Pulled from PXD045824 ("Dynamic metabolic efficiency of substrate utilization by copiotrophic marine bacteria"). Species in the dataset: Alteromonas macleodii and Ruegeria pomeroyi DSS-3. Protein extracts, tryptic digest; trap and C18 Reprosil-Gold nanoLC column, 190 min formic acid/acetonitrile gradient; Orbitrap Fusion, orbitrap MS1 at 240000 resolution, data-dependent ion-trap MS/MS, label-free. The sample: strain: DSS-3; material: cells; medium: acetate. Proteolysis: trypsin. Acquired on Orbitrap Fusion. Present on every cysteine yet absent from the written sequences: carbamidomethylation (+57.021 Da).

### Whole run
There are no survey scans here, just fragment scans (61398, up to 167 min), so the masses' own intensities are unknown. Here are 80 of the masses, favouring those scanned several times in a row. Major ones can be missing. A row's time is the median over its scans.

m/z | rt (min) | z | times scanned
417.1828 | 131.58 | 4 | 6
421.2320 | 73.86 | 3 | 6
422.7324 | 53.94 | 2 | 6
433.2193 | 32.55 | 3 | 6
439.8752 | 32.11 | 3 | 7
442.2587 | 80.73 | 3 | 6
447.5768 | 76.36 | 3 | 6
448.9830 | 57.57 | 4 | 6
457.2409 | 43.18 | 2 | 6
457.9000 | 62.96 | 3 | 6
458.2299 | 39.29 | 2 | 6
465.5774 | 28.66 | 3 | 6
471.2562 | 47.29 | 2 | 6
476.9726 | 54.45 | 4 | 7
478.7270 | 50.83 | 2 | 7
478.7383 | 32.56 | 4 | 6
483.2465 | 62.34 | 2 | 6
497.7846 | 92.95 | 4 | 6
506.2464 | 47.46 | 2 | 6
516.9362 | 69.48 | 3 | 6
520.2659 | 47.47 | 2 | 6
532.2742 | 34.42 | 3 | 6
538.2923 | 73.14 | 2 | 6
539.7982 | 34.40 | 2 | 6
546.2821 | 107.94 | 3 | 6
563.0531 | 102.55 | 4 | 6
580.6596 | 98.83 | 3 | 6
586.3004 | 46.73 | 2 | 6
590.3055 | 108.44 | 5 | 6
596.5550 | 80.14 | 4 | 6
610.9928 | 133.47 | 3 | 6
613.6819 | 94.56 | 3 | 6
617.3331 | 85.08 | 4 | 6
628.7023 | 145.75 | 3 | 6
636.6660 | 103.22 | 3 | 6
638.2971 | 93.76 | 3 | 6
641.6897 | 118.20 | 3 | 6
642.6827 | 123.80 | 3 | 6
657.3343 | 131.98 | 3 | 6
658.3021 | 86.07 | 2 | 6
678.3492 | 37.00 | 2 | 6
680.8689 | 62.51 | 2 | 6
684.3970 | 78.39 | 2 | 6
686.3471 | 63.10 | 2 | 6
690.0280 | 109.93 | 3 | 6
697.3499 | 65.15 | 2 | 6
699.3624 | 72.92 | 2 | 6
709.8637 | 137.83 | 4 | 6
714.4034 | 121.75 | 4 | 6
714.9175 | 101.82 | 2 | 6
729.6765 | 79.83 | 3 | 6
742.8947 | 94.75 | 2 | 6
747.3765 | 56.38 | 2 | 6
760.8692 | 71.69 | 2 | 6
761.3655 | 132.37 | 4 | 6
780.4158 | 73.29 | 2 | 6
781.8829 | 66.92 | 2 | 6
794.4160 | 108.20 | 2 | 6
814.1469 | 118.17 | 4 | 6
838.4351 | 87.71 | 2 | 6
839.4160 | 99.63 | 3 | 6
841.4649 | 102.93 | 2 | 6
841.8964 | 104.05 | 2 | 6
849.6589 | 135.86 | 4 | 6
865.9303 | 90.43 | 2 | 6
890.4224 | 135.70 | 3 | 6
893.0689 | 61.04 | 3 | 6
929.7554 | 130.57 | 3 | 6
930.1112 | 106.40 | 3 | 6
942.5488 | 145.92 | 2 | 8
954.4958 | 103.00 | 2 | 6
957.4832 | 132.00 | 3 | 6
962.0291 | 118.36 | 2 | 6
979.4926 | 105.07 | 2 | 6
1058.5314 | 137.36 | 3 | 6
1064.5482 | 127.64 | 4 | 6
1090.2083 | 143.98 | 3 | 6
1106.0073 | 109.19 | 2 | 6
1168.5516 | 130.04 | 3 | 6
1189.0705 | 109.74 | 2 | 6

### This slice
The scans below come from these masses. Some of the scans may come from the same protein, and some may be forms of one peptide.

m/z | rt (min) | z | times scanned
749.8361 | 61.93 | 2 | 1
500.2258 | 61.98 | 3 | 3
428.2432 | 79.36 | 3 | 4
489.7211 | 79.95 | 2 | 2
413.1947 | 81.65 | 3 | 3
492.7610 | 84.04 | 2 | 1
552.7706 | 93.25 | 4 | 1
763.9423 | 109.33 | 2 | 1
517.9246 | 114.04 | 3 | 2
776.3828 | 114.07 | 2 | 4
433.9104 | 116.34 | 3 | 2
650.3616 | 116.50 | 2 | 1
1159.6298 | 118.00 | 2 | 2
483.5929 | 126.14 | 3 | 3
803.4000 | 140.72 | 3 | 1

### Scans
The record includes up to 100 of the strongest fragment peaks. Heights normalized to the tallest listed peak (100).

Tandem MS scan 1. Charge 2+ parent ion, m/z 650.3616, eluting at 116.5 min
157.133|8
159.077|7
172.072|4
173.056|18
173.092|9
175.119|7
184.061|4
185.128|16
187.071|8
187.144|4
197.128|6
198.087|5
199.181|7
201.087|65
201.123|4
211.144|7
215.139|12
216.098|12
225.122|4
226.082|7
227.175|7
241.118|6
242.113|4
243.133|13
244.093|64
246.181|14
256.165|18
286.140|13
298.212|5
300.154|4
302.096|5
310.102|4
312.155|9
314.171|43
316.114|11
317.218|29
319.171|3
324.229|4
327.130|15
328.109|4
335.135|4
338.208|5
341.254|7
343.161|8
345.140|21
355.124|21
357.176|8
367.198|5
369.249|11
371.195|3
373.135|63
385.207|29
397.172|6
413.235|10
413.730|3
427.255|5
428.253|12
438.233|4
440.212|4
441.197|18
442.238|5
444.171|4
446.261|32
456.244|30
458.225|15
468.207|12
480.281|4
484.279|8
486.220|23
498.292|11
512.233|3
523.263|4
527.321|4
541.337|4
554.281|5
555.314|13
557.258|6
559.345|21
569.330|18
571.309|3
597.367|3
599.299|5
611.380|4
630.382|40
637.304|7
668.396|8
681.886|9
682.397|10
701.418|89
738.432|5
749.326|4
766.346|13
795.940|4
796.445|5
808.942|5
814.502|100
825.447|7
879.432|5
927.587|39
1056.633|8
Possible identities: {"GDAEILAAIEAVK": "99%"}
Source protein: Isocitrate dehydrogenase [NADP] (icd, Q5LKR6)
Annotation:
y2: 246.18
y3: 317.22
y4: 446.26
y5: 559.35
y6: 630.38
y7: 701.42
y8: 814.50
y9: 927.59
y10: 1056.63
b2: 173.06
b3: 244.09
b4: 373.14
b5: 486.22
b6: 599.30
y4-H2O: 428.25
y5-H2O: 541.34
b3-H2O: 226.08
b4-H2O: 355.12
b5-H2O: 468.21
a3: 216.10
a4: 345.14
a5: 458.23
a6: 571.31
int. LA-CO: 157.13
int. DA-CO: 159.08
int. AE-CO: 173.09
int. LA: 185.13
int. DA: 187.07
int. IL-CO: 199.18
int. AE: 201.09
int. EI-CO: 215.14
int. EI-H2O: 225.12
int. IL: 227.18
int. EI: 243.13
int. LAA: 256.17
int. ILA: 298.21
int. EAV: 300.15
int. AEI: 314.17
int. DAE: 316.11
int. ILAA: 369.25
int. AAIE: 385.21
int. AEIL: 427.26

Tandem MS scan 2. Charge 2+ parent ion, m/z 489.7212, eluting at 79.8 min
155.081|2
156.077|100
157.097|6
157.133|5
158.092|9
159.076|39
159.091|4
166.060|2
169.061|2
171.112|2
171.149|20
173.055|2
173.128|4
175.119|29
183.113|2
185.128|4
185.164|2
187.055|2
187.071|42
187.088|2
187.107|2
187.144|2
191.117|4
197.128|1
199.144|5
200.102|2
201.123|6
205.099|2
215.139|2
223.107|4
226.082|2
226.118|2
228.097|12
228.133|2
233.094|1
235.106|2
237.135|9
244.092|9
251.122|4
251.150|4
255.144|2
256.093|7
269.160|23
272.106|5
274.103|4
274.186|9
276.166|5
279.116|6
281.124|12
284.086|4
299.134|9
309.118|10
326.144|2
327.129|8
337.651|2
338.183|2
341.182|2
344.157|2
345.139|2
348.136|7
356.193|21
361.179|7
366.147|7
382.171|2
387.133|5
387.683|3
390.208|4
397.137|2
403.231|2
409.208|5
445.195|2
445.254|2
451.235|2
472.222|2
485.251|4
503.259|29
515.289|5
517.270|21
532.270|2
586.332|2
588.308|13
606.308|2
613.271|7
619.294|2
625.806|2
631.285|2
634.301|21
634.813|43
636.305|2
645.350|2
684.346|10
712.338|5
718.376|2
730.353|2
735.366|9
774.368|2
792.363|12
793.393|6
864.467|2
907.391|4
Possible identities: {"ADGTMFSLH": "99%"}
Source protein: Isocitrate dehydrogenase [NADP] (icd, Q5LKR6)
Annotation:
y1: 156.08
y2: 269.16
y3: 356.19
y4: 503.26
y5: 634.30
y7: 792.36
y8: 907.39
b2: 187.07
b3: 244.09
b4: 345.14
y2-H2O: 251.15
y3-H2O: 338.18
y4-H2O: 485.25
y7-H2O²⁺: 387.68
y8-H2O²⁺: 445.20
b2-H2O: 169.06
b3-H2O: 226.08
b4-H2O: 327.13
a2: 159.08
int. DG: 173.06
int. SL-CO: 173.13
int. SL-H2O: 183.11
int. SL: 201.12
int. TM-CO: 205.10
int. TM: 233.09
int. FS: 235.11
int. MF-CO: 251.12
int. DGT-H2O: 256.09
int. DGT: 274.10
int. MF: 279.12
int. MFS-H2O: 348.14
int. MFS: 366.15

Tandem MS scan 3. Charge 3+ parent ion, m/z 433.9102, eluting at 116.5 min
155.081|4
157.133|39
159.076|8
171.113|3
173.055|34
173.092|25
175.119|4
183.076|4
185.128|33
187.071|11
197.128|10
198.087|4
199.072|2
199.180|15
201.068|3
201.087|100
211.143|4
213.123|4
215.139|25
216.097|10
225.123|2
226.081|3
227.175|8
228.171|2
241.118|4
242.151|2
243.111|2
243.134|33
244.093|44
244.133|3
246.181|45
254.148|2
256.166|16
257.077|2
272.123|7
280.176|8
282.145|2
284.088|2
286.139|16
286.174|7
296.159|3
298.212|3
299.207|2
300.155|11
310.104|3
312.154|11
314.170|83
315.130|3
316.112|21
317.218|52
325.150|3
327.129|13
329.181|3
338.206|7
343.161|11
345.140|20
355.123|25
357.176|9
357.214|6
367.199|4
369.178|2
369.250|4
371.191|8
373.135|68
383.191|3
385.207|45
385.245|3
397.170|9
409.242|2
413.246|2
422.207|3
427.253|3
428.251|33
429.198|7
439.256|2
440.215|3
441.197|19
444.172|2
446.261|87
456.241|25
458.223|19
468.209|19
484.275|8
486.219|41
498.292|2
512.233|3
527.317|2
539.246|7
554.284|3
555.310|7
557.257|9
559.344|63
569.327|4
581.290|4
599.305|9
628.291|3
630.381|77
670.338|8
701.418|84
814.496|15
The same neutral mass as scan 1, in a different charge state and at about the same time. Recurring here: that scan's b6, y2, y3, y4, y5, y6, y7 and y8.
Possible identities: {"GDAEILAAIEAVK": "99%"}
Source protein: Isocitrate dehydrogenase [NADP] (icd, Q5LKR6)
Annotation:
y2: 246.18
y3: 317.22
y4: 446.26
y5: 559.34
y5²⁺: 280.18
y6: 630.38
y7: 701.42
y8: 814.50
b2: 173.06
b3: 244.09
b4: 373.14
b5: 486.22
b6: 599.31
b7: 670.34
y2-H2O: 228.17
y3-H2O: 299.21
y4-H2O: 428.25
b3-H2O: 226.08
b4-H2O: 355.12
b5-H2O: 468.21
b6-H2O: 581.29
a3: 216.10
a4: 345.14
a5: 458.22
int. LA-CO: 157.13
int. DA-CO: 159.08
int. AV: 171.11
int. AE-CO: 173.09
int. AE-H2O: 183.08
int. LA: 185.13
int. DA: 187.07
int. IL-CO: 199.18
int. AE: 201.09
int. EI-CO: 215.14
int. EI-H2O: 225.12
int. IL: 227.18
int. EI: 243.13
int. LAA: 256.17
int. EAV-H2O: 282.15
int. AEI-H2O: 296.16
int. ILA: 298.21
int. EAV: 300.16
int. AEI: 314.17
int. DAE: 316.11
int. ILAA: 369.25
int. AAIE: 385.21
int. AEIL: 427.25
int. DAEI: 429.20

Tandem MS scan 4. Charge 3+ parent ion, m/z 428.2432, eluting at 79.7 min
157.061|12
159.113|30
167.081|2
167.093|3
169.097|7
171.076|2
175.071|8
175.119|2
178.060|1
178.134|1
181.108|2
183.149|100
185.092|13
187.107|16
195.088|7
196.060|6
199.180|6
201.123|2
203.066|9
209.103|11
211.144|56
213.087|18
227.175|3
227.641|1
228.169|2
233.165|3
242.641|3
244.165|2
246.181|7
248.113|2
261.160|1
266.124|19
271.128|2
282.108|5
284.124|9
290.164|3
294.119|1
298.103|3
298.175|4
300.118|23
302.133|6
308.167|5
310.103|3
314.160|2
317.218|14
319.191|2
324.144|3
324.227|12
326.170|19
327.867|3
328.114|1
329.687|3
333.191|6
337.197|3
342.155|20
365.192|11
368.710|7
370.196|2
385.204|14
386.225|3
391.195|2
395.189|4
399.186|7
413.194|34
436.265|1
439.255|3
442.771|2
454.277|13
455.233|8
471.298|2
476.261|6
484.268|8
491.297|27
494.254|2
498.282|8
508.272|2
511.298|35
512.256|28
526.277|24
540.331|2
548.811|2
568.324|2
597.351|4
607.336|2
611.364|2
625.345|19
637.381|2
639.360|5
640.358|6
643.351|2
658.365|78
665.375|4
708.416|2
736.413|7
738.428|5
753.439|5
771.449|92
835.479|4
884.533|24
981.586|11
Possible identities: {"VSDPIIFGHAVK": "99%"}
Source protein: Isocitrate dehydrogenase [NADP] (icd, Q5LKR6)
Annotation:
y2: 246.18
y3: 317.22
y3²⁺: 159.11
y4: 454.28
y4²⁺: 227.64
y5: 511.30
y6: 658.37
y6²⁺: 329.69
y7: 771.45
y7²⁺: 386.23
y8: 884.53
y8²⁺: 442.77
y9: 981.59
y9²⁺: 491.30
y9³⁺: 327.87
y10²⁺: 548.81
b2: 187.11
b3: 302.13
b4: 399.19
y2-H2O: 228.17
y4-H2O: 436.27
b2-H2O: 169.10
b3-H2O: 284.12
int. GHA: 266.12
int. SDP-H2O: 282.11
int. SDP: 300.12
int. PII: 324.23
int. DPI: 326.17
int. FGH: 342.16
int. GHAV: 365.19
int. FGHA: 413.19
int. DPII: 439.26
int. PIIF: 471.30
int. PIIFGH: 665.38

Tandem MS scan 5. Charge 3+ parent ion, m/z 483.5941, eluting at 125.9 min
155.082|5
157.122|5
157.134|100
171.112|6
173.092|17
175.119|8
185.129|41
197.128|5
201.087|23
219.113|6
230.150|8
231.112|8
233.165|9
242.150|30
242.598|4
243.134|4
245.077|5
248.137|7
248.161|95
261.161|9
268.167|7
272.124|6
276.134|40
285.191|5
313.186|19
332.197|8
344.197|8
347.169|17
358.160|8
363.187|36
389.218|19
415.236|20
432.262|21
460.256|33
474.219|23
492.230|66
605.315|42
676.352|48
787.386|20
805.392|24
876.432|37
Possible identities: {"ALGAFLAEAIEDTK": "99%"}
Source protein: Isocitrate dehydrogenase [NADP] (icd, Q5LKR6)
Annotation:
y2: 248.16
y3: 363.19
y4: 492.23
y5: 605.32
y6: 676.35
y7: 805.39
y8: 876.43
b2: 185.13
b3: 242.15
b4: 313.19
b5: 460.26
y2-H2O: 230.15
y3-H2O²⁺: 173.09
y4-H2O: 474.22
y7-H2O: 787.39
a2: 157.13
a4: 285.19
a5: 432.26
int. LG: 171.11
int. AE: 201.09
int. AF: 219.11
int. FL-CO: 233.17
int. IE: 243.13
int. ED: 245.08
int. FL: 261.16
int. AEA: 272.12
int. GAF: 276.13
int. AFL: 332.20
int. IED: 358.16
int. LGAF: 389.22

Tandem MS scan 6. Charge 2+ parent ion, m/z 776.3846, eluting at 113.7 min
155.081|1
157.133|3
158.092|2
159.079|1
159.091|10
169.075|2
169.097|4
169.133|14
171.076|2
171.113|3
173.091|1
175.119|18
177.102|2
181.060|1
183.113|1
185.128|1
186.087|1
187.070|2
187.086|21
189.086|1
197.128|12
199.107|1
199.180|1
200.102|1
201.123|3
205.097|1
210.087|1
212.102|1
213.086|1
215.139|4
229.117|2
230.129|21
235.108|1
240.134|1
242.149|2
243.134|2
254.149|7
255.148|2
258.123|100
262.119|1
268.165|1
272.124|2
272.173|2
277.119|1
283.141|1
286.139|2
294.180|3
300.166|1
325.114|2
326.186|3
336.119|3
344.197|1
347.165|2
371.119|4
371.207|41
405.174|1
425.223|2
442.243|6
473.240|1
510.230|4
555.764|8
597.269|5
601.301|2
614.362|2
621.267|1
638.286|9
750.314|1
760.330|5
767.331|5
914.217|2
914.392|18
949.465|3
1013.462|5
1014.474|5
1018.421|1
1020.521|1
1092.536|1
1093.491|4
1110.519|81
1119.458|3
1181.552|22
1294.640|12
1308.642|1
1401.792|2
Possible identities: {"AWLAPVFEQYGDR": "99%"}
Source protein: Isocitrate dehydrogenase [NADP] (icd, Q5LKR6)
Annotation:
y1: 175.12
y3: 347.17
y4: 510.23
y5: 638.29
y6: 767.33
y7: 914.39
y8: 1013.46
y9: 1110.52
y9²⁺: 555.76
y10: 1181.55
y11: 1294.64
b2: 258.12
b3: 371.21
b4: 442.24
y1-NH3: 158.09
y5-NH3: 621.27
y9-NH3: 1093.49
a2: 230.13
int. LA-CO: 157.13
int. AP: 169.10
int. PV-CO: 169.13
int. LA: 185.13
int. PV: 197.13
int. APV: 268.17
int. FE: 277.12
int. YGD: 336.12
int. PVF: 344.20
int. FEQ: 405.17
int. PVFE: 473.24
int. PVFEQ: 601.30
immonium W: 159.09

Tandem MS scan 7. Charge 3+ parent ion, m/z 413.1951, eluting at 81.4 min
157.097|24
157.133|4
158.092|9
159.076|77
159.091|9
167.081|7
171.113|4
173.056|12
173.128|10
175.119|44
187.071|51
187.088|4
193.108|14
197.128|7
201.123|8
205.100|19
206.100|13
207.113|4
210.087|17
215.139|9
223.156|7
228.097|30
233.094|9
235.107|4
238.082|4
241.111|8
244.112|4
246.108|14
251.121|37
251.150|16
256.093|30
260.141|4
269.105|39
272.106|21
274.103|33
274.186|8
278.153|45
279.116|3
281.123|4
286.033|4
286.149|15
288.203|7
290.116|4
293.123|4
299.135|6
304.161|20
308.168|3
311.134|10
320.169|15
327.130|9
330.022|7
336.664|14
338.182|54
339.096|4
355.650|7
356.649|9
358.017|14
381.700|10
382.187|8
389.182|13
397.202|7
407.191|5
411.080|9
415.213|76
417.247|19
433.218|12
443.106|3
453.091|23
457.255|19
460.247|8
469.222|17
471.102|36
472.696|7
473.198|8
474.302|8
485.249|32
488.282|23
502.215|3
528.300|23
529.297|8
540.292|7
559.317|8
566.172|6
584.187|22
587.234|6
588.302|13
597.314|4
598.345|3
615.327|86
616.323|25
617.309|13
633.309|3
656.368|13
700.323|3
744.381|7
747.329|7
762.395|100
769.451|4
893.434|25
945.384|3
Relative to scan 2, this peptide measures about 259.14 Da heavier. Shared peaks include scan 2's b2. Shifted by that mass: that scan's y1 to 415.21 (y3 here), y2 to 528.30 (y4 here), y3 to 615.33 (y5 here), y4 to 762.40 (y6 here), y5 to 893.43 (y7 here).
Possible identities: {"ADGTMFSLHMK": "99%"}
Source protein: Isocitrate dehydrogenase [NADP] (icd, Q5LKR6)
Annotation:
y2: 278.15
y3: 415.21
y4: 528.30
y5: 615.33
y5²⁺: 308.17
y6: 762.40
y6²⁺: 381.70
y7: 893.43
b2: 187.07
y2-H2O: 260.14
y3-H2O: 397.20
y5-H2O: 597.31
y6-H2O: 744.38
b4-H2O: 327.13
a2: 159.08
precursor-H2O³⁺: 407.19
int. DGT-H2O: 256.09
int. GTM-H2O: 272.11
int. DGT: 274.10
int. GTM: 290.12
int. SLH-H2O: 320.17
int. SLH: 338.18
int. LHM: 382.19
int. SLHM: 469.22
int. FSLH: 485.25

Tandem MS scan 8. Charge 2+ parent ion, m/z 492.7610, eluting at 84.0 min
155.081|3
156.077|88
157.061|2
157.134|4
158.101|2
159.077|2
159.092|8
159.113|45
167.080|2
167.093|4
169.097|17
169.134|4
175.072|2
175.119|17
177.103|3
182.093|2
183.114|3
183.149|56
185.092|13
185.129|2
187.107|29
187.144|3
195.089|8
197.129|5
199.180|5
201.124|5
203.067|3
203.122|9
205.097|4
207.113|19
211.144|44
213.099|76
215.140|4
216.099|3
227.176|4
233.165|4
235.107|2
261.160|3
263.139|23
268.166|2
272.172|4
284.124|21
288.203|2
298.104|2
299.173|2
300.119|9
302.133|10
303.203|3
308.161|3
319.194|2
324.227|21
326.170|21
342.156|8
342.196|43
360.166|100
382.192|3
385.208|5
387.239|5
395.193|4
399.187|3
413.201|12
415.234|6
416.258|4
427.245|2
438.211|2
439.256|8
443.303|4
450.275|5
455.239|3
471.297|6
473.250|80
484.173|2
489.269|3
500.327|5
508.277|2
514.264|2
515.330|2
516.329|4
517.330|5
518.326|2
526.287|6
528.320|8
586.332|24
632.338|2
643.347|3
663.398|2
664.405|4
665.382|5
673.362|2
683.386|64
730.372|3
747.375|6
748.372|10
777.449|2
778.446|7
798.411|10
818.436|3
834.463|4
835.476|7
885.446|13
Against scan 4, this peptide measures about 298.20 Da lighter. Shared peaks include scan 4's b2, b3 and b4. Moved by the same mass: that scan's y4 to 156.08 (y1 here), y5 to 213.10 (y2 here), y6 to 360.17 (y3 here), y7 to 473.25 (y4 here), y8 to 586.33 (y5 here).
Possible identities: {"VSDPIIFGH": "99%"}
Source protein: Isocitrate dehydrogenase [NADP] (icd, Q5LKR6)
Annotation:
y1: 156.08
y2: 213.10
y3: 360.17
y4: 473.25
y5: 586.33
y6: 683.39
y6²⁺: 342.20
y7: 798.41
y8: 885.45
b2: 187.11
b3: 302.13
b4: 399.19
y2-H2O: 195.09
y3-H2O: 342.16
y4-H2O: 455.24
b2-H2O: 169.10
b3-H2O: 284.12
a2: 159.11
int. SD-CO: 175.07
int. FG-CO: 177.10
int. PI-CO: 183.15
int. II-CO: 199.18
int. SD: 203.07
int. FG: 205.10
int. PI: 211.14
int. II: 227.18
int. IF-CO: 233.17
int. IF: 261.16
int. SDP: 300.12
int. PII: 324.23
int. DPI: 326.17
int. SDPI: 413.20
int. DPII: 439.26
int. PIIF: 471.30
int. PIIFG: 528.32

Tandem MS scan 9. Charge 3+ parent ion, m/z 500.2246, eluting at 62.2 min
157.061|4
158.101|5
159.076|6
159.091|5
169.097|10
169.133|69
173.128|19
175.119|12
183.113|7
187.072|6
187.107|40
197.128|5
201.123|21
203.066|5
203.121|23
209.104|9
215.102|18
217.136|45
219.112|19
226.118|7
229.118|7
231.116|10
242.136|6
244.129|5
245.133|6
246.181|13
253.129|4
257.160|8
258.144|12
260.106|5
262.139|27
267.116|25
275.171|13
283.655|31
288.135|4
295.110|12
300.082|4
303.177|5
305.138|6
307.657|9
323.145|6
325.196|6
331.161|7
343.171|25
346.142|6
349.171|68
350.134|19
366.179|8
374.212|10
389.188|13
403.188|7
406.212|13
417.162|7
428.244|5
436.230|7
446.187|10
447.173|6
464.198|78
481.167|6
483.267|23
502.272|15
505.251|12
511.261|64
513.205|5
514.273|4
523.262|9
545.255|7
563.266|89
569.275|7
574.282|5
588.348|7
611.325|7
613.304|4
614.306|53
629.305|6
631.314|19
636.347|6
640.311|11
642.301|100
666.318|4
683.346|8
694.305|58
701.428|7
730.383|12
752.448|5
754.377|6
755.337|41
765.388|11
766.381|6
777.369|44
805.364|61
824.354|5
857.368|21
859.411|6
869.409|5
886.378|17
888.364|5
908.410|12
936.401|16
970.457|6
Possible identities: {"ADRPAMYMVDSDK": "99%"}
Source protein: Isocitrate dehydrogenase [NADP] (icd, Q5LKR6)
Annotation:
y2: 262.14
y3: 349.17
y4: 464.20
y5: 563.27
y6: 694.31
y7: 857.37
b2: 187.07
b3: 343.17
b5: 511.26
b6: 642.30
b7: 805.36
b7²⁺: 403.19
b8: 936.40
y2-H2O: 244.13
y3-H2O: 331.16
y4-H2O: 446.19
y4-NH3: 447.17
y5-H2O: 545.26
a2: 159.08
a5: 483.27
a6: 614.31
a7: 777.37
a8: 908.41
int. RPA: 325.20
int. MVD: 346.14
int. VDSD: 417.16
Looks chimeric with: HANLSLEVEQAQR/3 at m/z 498.93, with y1 175.12, b2 209.10, y2 303.18, b3 323.15, y3 374.21, b4 436.23, y4 502.27, b5 523.26, y5 631.31, b6 636.35, y6 730.38, b7 765.39

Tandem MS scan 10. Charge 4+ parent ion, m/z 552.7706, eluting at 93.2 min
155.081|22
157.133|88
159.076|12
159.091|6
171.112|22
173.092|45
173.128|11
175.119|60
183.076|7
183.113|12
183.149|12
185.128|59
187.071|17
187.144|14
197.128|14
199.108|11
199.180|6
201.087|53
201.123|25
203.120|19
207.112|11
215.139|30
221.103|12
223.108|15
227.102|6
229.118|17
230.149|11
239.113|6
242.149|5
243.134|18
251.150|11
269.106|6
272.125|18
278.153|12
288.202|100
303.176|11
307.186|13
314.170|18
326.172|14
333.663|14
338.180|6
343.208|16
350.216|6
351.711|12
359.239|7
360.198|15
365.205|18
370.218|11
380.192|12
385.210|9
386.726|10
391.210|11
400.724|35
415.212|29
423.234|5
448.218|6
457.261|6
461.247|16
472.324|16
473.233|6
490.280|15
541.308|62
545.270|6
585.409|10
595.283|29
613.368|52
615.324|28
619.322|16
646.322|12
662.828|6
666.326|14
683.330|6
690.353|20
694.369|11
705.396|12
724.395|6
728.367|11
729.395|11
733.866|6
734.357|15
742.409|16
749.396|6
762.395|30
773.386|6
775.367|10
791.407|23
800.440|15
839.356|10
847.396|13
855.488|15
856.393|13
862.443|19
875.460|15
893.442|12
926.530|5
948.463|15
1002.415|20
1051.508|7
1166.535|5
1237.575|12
Compared with scan 7, this peptide measures about 970.49 Da heavier. The peaks in common include scan 7's y2, y3, y5, y6 and y7.
Possible identities: {"LAEAIEDTKADGTMFSLHMK": "99%"}
Source protein: Isocitrate dehydrogenase [NADP] (icd, Q5LKR6)
Annotation:
y2: 278.15
y3: 415.21
y5: 615.32
y6: 762.40
y7: 893.44
y9: 1051.51
y10: 1166.54
y11: 1237.58
y12²⁺: 683.33
y13²⁺: 733.87
b2: 185.13
b3: 314.17
b4: 385.21
y15-NH3²⁺: 847.40
a2: 157.13

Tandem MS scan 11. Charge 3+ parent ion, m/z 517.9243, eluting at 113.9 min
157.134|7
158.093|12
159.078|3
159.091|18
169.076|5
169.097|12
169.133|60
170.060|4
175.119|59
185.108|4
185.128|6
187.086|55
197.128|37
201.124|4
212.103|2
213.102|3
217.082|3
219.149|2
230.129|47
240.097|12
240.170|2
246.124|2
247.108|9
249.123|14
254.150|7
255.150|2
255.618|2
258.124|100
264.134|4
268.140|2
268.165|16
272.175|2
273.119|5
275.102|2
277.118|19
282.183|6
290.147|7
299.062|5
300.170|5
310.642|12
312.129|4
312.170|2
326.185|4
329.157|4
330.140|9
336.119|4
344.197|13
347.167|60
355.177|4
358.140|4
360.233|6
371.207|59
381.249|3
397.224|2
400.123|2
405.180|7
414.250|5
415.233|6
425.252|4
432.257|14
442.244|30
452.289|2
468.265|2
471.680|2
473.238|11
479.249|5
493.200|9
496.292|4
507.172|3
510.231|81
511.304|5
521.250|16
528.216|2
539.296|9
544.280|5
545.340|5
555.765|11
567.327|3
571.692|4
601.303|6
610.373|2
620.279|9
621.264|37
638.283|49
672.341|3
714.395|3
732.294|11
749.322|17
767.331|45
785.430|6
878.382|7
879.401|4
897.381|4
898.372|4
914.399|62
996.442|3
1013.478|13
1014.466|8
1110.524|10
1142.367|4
Same neutral mass as scan 6, at another charge and at about the same time. The peaks in common include scan 6's y3, y4, y5, y6, y7, y8, y9 and y9²⁺.
Possible identities: {"AWLAPVFEQYGDR": "99%"}
Source protein: Isocitrate dehydrogenase [NADP] (icd, Q5LKR6)
Annotation:
y1: 175.12
y2: 290.15
y3: 347.17
y4: 510.23
y4²⁺: 255.62
y5: 638.28
y6: 767.33
y7: 914.40
y8: 1013.48
y9: 1110.52
y9²⁺: 555.77
b2: 258.12
b3: 371.21
b4: 442.24
b5: 539.30
b7: 785.43
y1-NH3: 158.09
y2-NH3: 273.12
y3-H2O: 329.16
y3-NH3: 330.14
y4-NH3: 493.20
y4-NH3²⁺: 247.11
y5-H2O: 620.28
y5-NH3: 621.26
y5-H2O²⁺: 310.64
y6-H2O: 749.32
y7-NH3: 897.38
y8-NH3: 996.44
a2: 230.13
a4: 414.25
a5: 511.30
int. LA-CO: 157.13
int. AP: 169.10
int. PV-CO: 169.13
int. LA: 185.13
int. PV: 197.13
int. FE-CO: 249.12
int. APV: 268.17
int. WL-CO: 272.18
int. FE: 277.12
int. LAP: 282.18
int. WL: 300.17
int. YGD: 336.12
int. PVF: 344.20
int. LAPV: 381.25
int. FEQ: 405.18
int. APVF: 415.23
int. PVFE: 473.24
immonium W: 159.09

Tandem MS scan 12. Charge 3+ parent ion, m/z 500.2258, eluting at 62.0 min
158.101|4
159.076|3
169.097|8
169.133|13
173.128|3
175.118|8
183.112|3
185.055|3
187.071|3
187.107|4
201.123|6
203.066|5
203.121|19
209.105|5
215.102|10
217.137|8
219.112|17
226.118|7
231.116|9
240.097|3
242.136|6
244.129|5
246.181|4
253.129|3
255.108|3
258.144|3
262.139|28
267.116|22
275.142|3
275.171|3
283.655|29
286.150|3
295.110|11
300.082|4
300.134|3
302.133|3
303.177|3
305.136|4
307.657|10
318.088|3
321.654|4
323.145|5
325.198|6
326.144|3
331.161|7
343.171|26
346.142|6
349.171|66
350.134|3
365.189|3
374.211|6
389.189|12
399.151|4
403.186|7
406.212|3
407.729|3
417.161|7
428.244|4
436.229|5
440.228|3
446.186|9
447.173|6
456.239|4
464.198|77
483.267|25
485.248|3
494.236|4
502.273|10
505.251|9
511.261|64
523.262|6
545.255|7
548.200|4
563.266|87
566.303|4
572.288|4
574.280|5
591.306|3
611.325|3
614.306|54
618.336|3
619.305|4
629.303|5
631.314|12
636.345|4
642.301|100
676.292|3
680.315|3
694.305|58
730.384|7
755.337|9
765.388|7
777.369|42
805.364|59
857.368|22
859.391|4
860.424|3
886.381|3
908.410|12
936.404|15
The same precursor as scan 9 and at about the same time. Shared peaks include that scan's b7²⁺, b8, y2, y3, y4, y5, y6 and y7.
Possible identities: {"ADRPAMYMVDSDK": "99%"}
Source protein: Isocitrate dehydrogenase [NADP] (icd, Q5LKR6)
Annotation:
y2: 262.14
y3: 349.17
y4: 464.20
y5: 563.27
y6: 694.31
y7: 857.37
b2: 187.07
b3: 343.17
b4: 440.23
b5: 511.26
b6: 642.30
b6²⁺: 321.65
b7: 805.36
b7²⁺: 403.19
b8: 936.40
y2-H2O: 244.13
y3-H2O: 331.16
y4-H2O: 446.19
y4-NH3: 447.17
y5-H2O: 545.26
y6-H2O: 676.29
b3-NH3: 326.14
b5-NH3: 494.24
a2: 159.08
a5: 483.27
a6: 614.31
a7: 777.37
a8: 908.41
int. PA: 169.10
int. DS-H2O: 185.06
int. VD-CO: 187.11
int. DS: 203.07
int. MV-CO: 203.12
int. VD: 215.10
int. MV: 231.12
int. MY-CO: 267.12
int. MY: 295.11
int. PAM: 300.13
int. VDS: 302.13
int. RPA: 325.20
int. MVD: 346.14
int. VDSD: 417.16
int. RPAM: 456.24
Looks chimeric with: HANLSLEVEQAQR/3 at m/z 498.93, with y1 175.12, b2 209.11, y2 303.18, b3 323.15, y3 374.21, b4 436.23, y4 502.27, b5 523.26, y5 631.31, b6 636.35, y6 730.38, b7 765.39

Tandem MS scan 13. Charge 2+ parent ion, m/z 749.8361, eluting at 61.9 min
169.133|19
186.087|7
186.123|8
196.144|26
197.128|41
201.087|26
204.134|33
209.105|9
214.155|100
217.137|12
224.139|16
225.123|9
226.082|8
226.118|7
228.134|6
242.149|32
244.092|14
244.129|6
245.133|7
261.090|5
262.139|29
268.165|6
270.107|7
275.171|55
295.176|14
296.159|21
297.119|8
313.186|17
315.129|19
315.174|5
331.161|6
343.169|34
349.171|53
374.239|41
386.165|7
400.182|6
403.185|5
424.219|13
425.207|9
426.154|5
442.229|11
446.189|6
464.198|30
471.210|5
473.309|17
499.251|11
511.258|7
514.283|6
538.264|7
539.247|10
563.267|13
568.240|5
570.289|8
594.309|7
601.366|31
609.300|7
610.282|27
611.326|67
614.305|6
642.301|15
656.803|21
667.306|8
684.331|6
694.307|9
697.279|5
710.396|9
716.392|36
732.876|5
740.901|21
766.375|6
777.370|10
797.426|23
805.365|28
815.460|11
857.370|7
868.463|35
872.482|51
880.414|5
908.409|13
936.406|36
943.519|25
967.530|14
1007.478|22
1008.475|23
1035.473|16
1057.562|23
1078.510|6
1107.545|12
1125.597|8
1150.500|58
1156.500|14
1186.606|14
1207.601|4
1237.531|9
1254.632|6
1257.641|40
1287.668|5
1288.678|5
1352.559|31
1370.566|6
The same neutral mass as scan 12, at another charge and at about the same time. Recurring here: scan 12's b7²⁺, b8, y2, y3, y4, y5, y6 and y7.
Possible identities: {"ADRPAMYMVDSDK": "99%"}
Source protein: Isocitrate dehydrogenase [NADP] (icd, Q5LKR6)
Annotation:
y2: 262.14
y3: 349.17
y4: 464.20
y5: 563.27
y6: 694.31
y7: 857.37
y10: 1156.50
y11²⁺: 656.80
b3: 343.17
b5: 511.26
b6: 642.30
b7: 805.37
b7²⁺: 403.19
b8: 936.41
b9: 1035.47
b10: 1150.50
b11: 1237.53
b12: 1352.56
y2-H2O: 244.13
y3-H2O: 331.16
y4-H2O: 446.19
a3: 315.17
a6: 614.31
a7: 777.37
a8: 908.41
a9: 1007.48
int. MYM: 426.15
a9 M+1: 1008.48
Looks chimeric with: QIAENAGVDGAVVAGK/2 at m/z 749.89, with y2 204.13, b2 242.15, y3 275.17, b3 313.19, y4 374.24, b4 442.23, y5 473.31, y7 601.37, b7 684.33, y8 716.39, y9 815.46, y10 872.48, y11 943.52, y12 1057.56, y13 1186.61, y14 1257.64

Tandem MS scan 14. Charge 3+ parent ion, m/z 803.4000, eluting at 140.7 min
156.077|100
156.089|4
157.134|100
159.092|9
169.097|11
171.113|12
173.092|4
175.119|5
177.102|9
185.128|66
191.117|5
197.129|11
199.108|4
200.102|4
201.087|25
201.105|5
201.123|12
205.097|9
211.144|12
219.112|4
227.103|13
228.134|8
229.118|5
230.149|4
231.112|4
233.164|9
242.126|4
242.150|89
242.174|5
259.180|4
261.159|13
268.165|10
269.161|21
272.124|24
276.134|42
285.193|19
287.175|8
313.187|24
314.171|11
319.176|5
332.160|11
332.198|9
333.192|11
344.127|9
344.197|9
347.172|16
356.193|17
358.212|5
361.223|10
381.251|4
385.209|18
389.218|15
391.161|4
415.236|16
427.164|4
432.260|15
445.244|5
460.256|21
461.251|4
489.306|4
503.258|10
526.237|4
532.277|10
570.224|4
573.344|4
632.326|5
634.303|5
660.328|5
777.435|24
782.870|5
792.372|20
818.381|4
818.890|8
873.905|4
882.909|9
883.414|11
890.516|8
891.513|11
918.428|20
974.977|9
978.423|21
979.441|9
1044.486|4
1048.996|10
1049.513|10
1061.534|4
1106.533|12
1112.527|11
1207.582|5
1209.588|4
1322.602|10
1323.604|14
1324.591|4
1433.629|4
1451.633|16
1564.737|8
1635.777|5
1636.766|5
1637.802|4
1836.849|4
Against scan 5, the neutral mass is about 959.42 Da heavier. Recurring here: scan 5's b2, b3, b4 and b5. Shifted by that mass: scan 5's y2 to 1207.58 (y11 here), y3 to 1322.60 (y12 here), y4 to 1451.63 (y13 here), y5 to 1564.74 (y14 here), y6 to 1635.78 (y15 here).
Possible identities: {"ALGAFLAEAIEDTKADGTMFSLH": "99%"}
Source protein: Isocitrate dehydrogenase [NADP] (icd, Q5LKR6)
Annotation:
y1: 156.08
y2: 269.16
y3: 356.19
y4: 503.26
y5: 634.30
y7: 792.37
y10: 1106.53
y11: 1207.58
y12: 1322.60
y13: 1451.63
y14: 1564.74
y14²⁺: 782.87
y15: 1635.78
y15²⁺: 818.38
y16²⁺: 882.91
y17²⁺: 918.43
y18²⁺: 974.98
y21²⁺: 1112.53
b2: 185.13
b3: 242.15
b4: 313.19
b5: 460.26
b6: 573.34
y13-H2O: 1433.63
y16-H2O²⁺: 873.91
a2: 157.13
a4: 285.19
a5: 432.26
int. LG: 171.11
int. AE-CO: 173.09
int. AF-CO: 191.12
int. AE: 201.09
int. SL: 201.12
int. AF: 219.11
int. TK: 230.15
int. FL-CO: 233.16
int. FL: 261.16
int. AEA: 272.12
int. GAF: 276.13
int. LAE: 314.17
int. AFL: 332.20
int. LAEA: 385.21
int. LGAF: 389.22
y16²⁺ M+1: 883.41
y12 M+1: 1323.60

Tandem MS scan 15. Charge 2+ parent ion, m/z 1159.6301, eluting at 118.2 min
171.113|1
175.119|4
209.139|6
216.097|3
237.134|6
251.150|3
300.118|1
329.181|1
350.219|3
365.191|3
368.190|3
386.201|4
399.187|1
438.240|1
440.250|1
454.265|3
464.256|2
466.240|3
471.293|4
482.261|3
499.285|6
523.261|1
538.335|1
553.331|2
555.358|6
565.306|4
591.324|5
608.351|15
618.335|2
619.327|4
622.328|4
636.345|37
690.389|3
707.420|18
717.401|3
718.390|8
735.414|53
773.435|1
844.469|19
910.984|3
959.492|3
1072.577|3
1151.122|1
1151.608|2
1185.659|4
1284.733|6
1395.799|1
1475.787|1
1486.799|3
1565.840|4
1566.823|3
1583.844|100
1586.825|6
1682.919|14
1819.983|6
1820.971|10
Possible identities: {"GITNLHVPSDVIIDASMPAVIR": "99%"}
Source protein: Isocitrate dehydrogenase [NADP] (icd, Q5LKR6)
Annotation:
y1: 175.12
y5: 555.36
y7: 773.44
y8: 844.47
y9: 959.49
y10: 1072.58
y11: 1185.66
y12: 1284.73
y14: 1486.80
y15: 1583.84
y16: 1682.92
y17: 1819.98
b2: 171.11
b4: 386.20
b5: 499.29
b6: 636.35
b7: 735.41
y5-NH3: 538.34
y15-H2O: 1565.84
y15-NH3: 1566.82
b4-H2O: 368.19
b5-NH3: 482.26
b6-H2O: 618.34
b6-NH3: 619.33
b7-H2O: 717.40
b7-NH3: 718.39
a5: 471.29
a6: 608.35
a7: 707.42
precursor-NH3²⁺: 1151.12
int. HV-CO: 209.14
int. TN: 216.10
int. HV: 237.13
int. LH: 251.15
int. PSD: 300.12
int. ITN: 329.18
int. LHV: 350.22
int. NLH: 365.19
int. VPSD: 399.19
int. TNLH: 466.24

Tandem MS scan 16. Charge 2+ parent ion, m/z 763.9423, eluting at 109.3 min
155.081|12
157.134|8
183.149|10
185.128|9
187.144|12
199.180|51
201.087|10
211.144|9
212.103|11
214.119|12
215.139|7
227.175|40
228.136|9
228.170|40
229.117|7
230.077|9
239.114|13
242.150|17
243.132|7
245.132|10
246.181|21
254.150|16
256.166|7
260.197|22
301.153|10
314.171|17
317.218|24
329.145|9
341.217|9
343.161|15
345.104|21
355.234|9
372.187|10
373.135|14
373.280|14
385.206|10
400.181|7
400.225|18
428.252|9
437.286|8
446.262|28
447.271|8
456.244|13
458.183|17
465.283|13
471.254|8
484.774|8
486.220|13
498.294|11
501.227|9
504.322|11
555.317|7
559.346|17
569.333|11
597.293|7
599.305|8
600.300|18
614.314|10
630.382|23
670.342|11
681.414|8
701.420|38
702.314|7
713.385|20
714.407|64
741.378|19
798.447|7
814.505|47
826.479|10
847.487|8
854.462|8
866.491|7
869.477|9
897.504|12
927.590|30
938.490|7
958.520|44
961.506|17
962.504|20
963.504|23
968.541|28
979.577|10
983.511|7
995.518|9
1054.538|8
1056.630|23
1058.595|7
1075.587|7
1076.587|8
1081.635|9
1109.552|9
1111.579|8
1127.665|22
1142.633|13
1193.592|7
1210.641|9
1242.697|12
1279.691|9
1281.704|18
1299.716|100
Against scan 3, the neutral mass is about 227.16 Da heavier. The peaks in common include scan 3's y2, y3, y4, y5, y6, y7 and y8. Moved by the same mass: that scan's b3 to 471.25 (b5 here), b4 to 600.30 (b6 here), b5 to 713.39 (b7 here), b7 to 897.50 (b9 here).
Possible identities: {"VKGDAEILAAIEAVK": "99%"}
Source protein: Isocitrate dehydrogenase [NADP] (icd, Q5LKR6)
Annotation:
y2: 246.18
y3: 317.22
y4: 446.26
y5: 559.35
y6: 630.38
y7: 701.42
y8: 814.51
y9: 927.59
y10: 1056.63
y11: 1127.67
y12: 1242.70
y13: 1299.72
y14²⁺: 714.41
b2: 228.17
b5: 471.25
b6: 600.30
b7: 713.39
b9: 897.50
b10: 968.54
b10²⁺: 484.77
b11: 1081.64
b13: 1281.70
y4-H2O: 428.25
b2-NH3: 211.14
int. LA-CO: 157.13
int. LA: 185.13
int. IL-CO: 199.18
int. AE: 201.09
int. EI-CO: 215.14
int. IL: 227.18
int. EI: 243.13
int. LAA: 256.17
int. KGD: 301.15
int. AEI: 314.17
int. KGDA: 372.19
int. GDAE: 373.14
int. AAIE: 385.21

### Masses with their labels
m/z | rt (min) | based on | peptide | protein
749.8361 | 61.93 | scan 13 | ADRPAMYMVDSDK | icd
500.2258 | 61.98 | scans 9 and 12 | ADRPAMYMVDSDK | icd
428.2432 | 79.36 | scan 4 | VSDPIIFGHAVK | icd
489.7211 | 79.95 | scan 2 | ADGTMFSLH | icd
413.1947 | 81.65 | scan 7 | ADGTMFSLHMK | icd
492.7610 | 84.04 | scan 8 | VSDPIIFGH | icd
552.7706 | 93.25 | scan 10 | LAEAIEDTKADGTMFSLHMK | icd
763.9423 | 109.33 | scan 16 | VKGDAEILAAIEAVK | icd
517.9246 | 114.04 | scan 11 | AWLAPVFEQYGDR | icd
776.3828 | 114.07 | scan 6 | AWLAPVFEQYGDR | icd
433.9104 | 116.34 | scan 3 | GDAEILAAIEAVK | icd
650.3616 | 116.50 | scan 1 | GDAEILAAIEAVK | icd
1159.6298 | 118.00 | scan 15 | GITNLHVPSDVIIDASMPAVIR | icd
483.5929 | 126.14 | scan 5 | ALGAFLAEAIEDTK | icd
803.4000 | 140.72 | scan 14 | ALGAFLAEAIEDTKADGTMFSLH | icd

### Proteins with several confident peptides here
- Scans 1, 2, 3, 4, 5, 6, 7, 8, 9, 10, 11, 12, 13, 14, 15 and 16: 12 peptides of Isocitrate dehydrogenase [NADP] (icd, Q5LKR6). These scans cover residues 236-260, 266-290 and 309-358 of its 737 residues.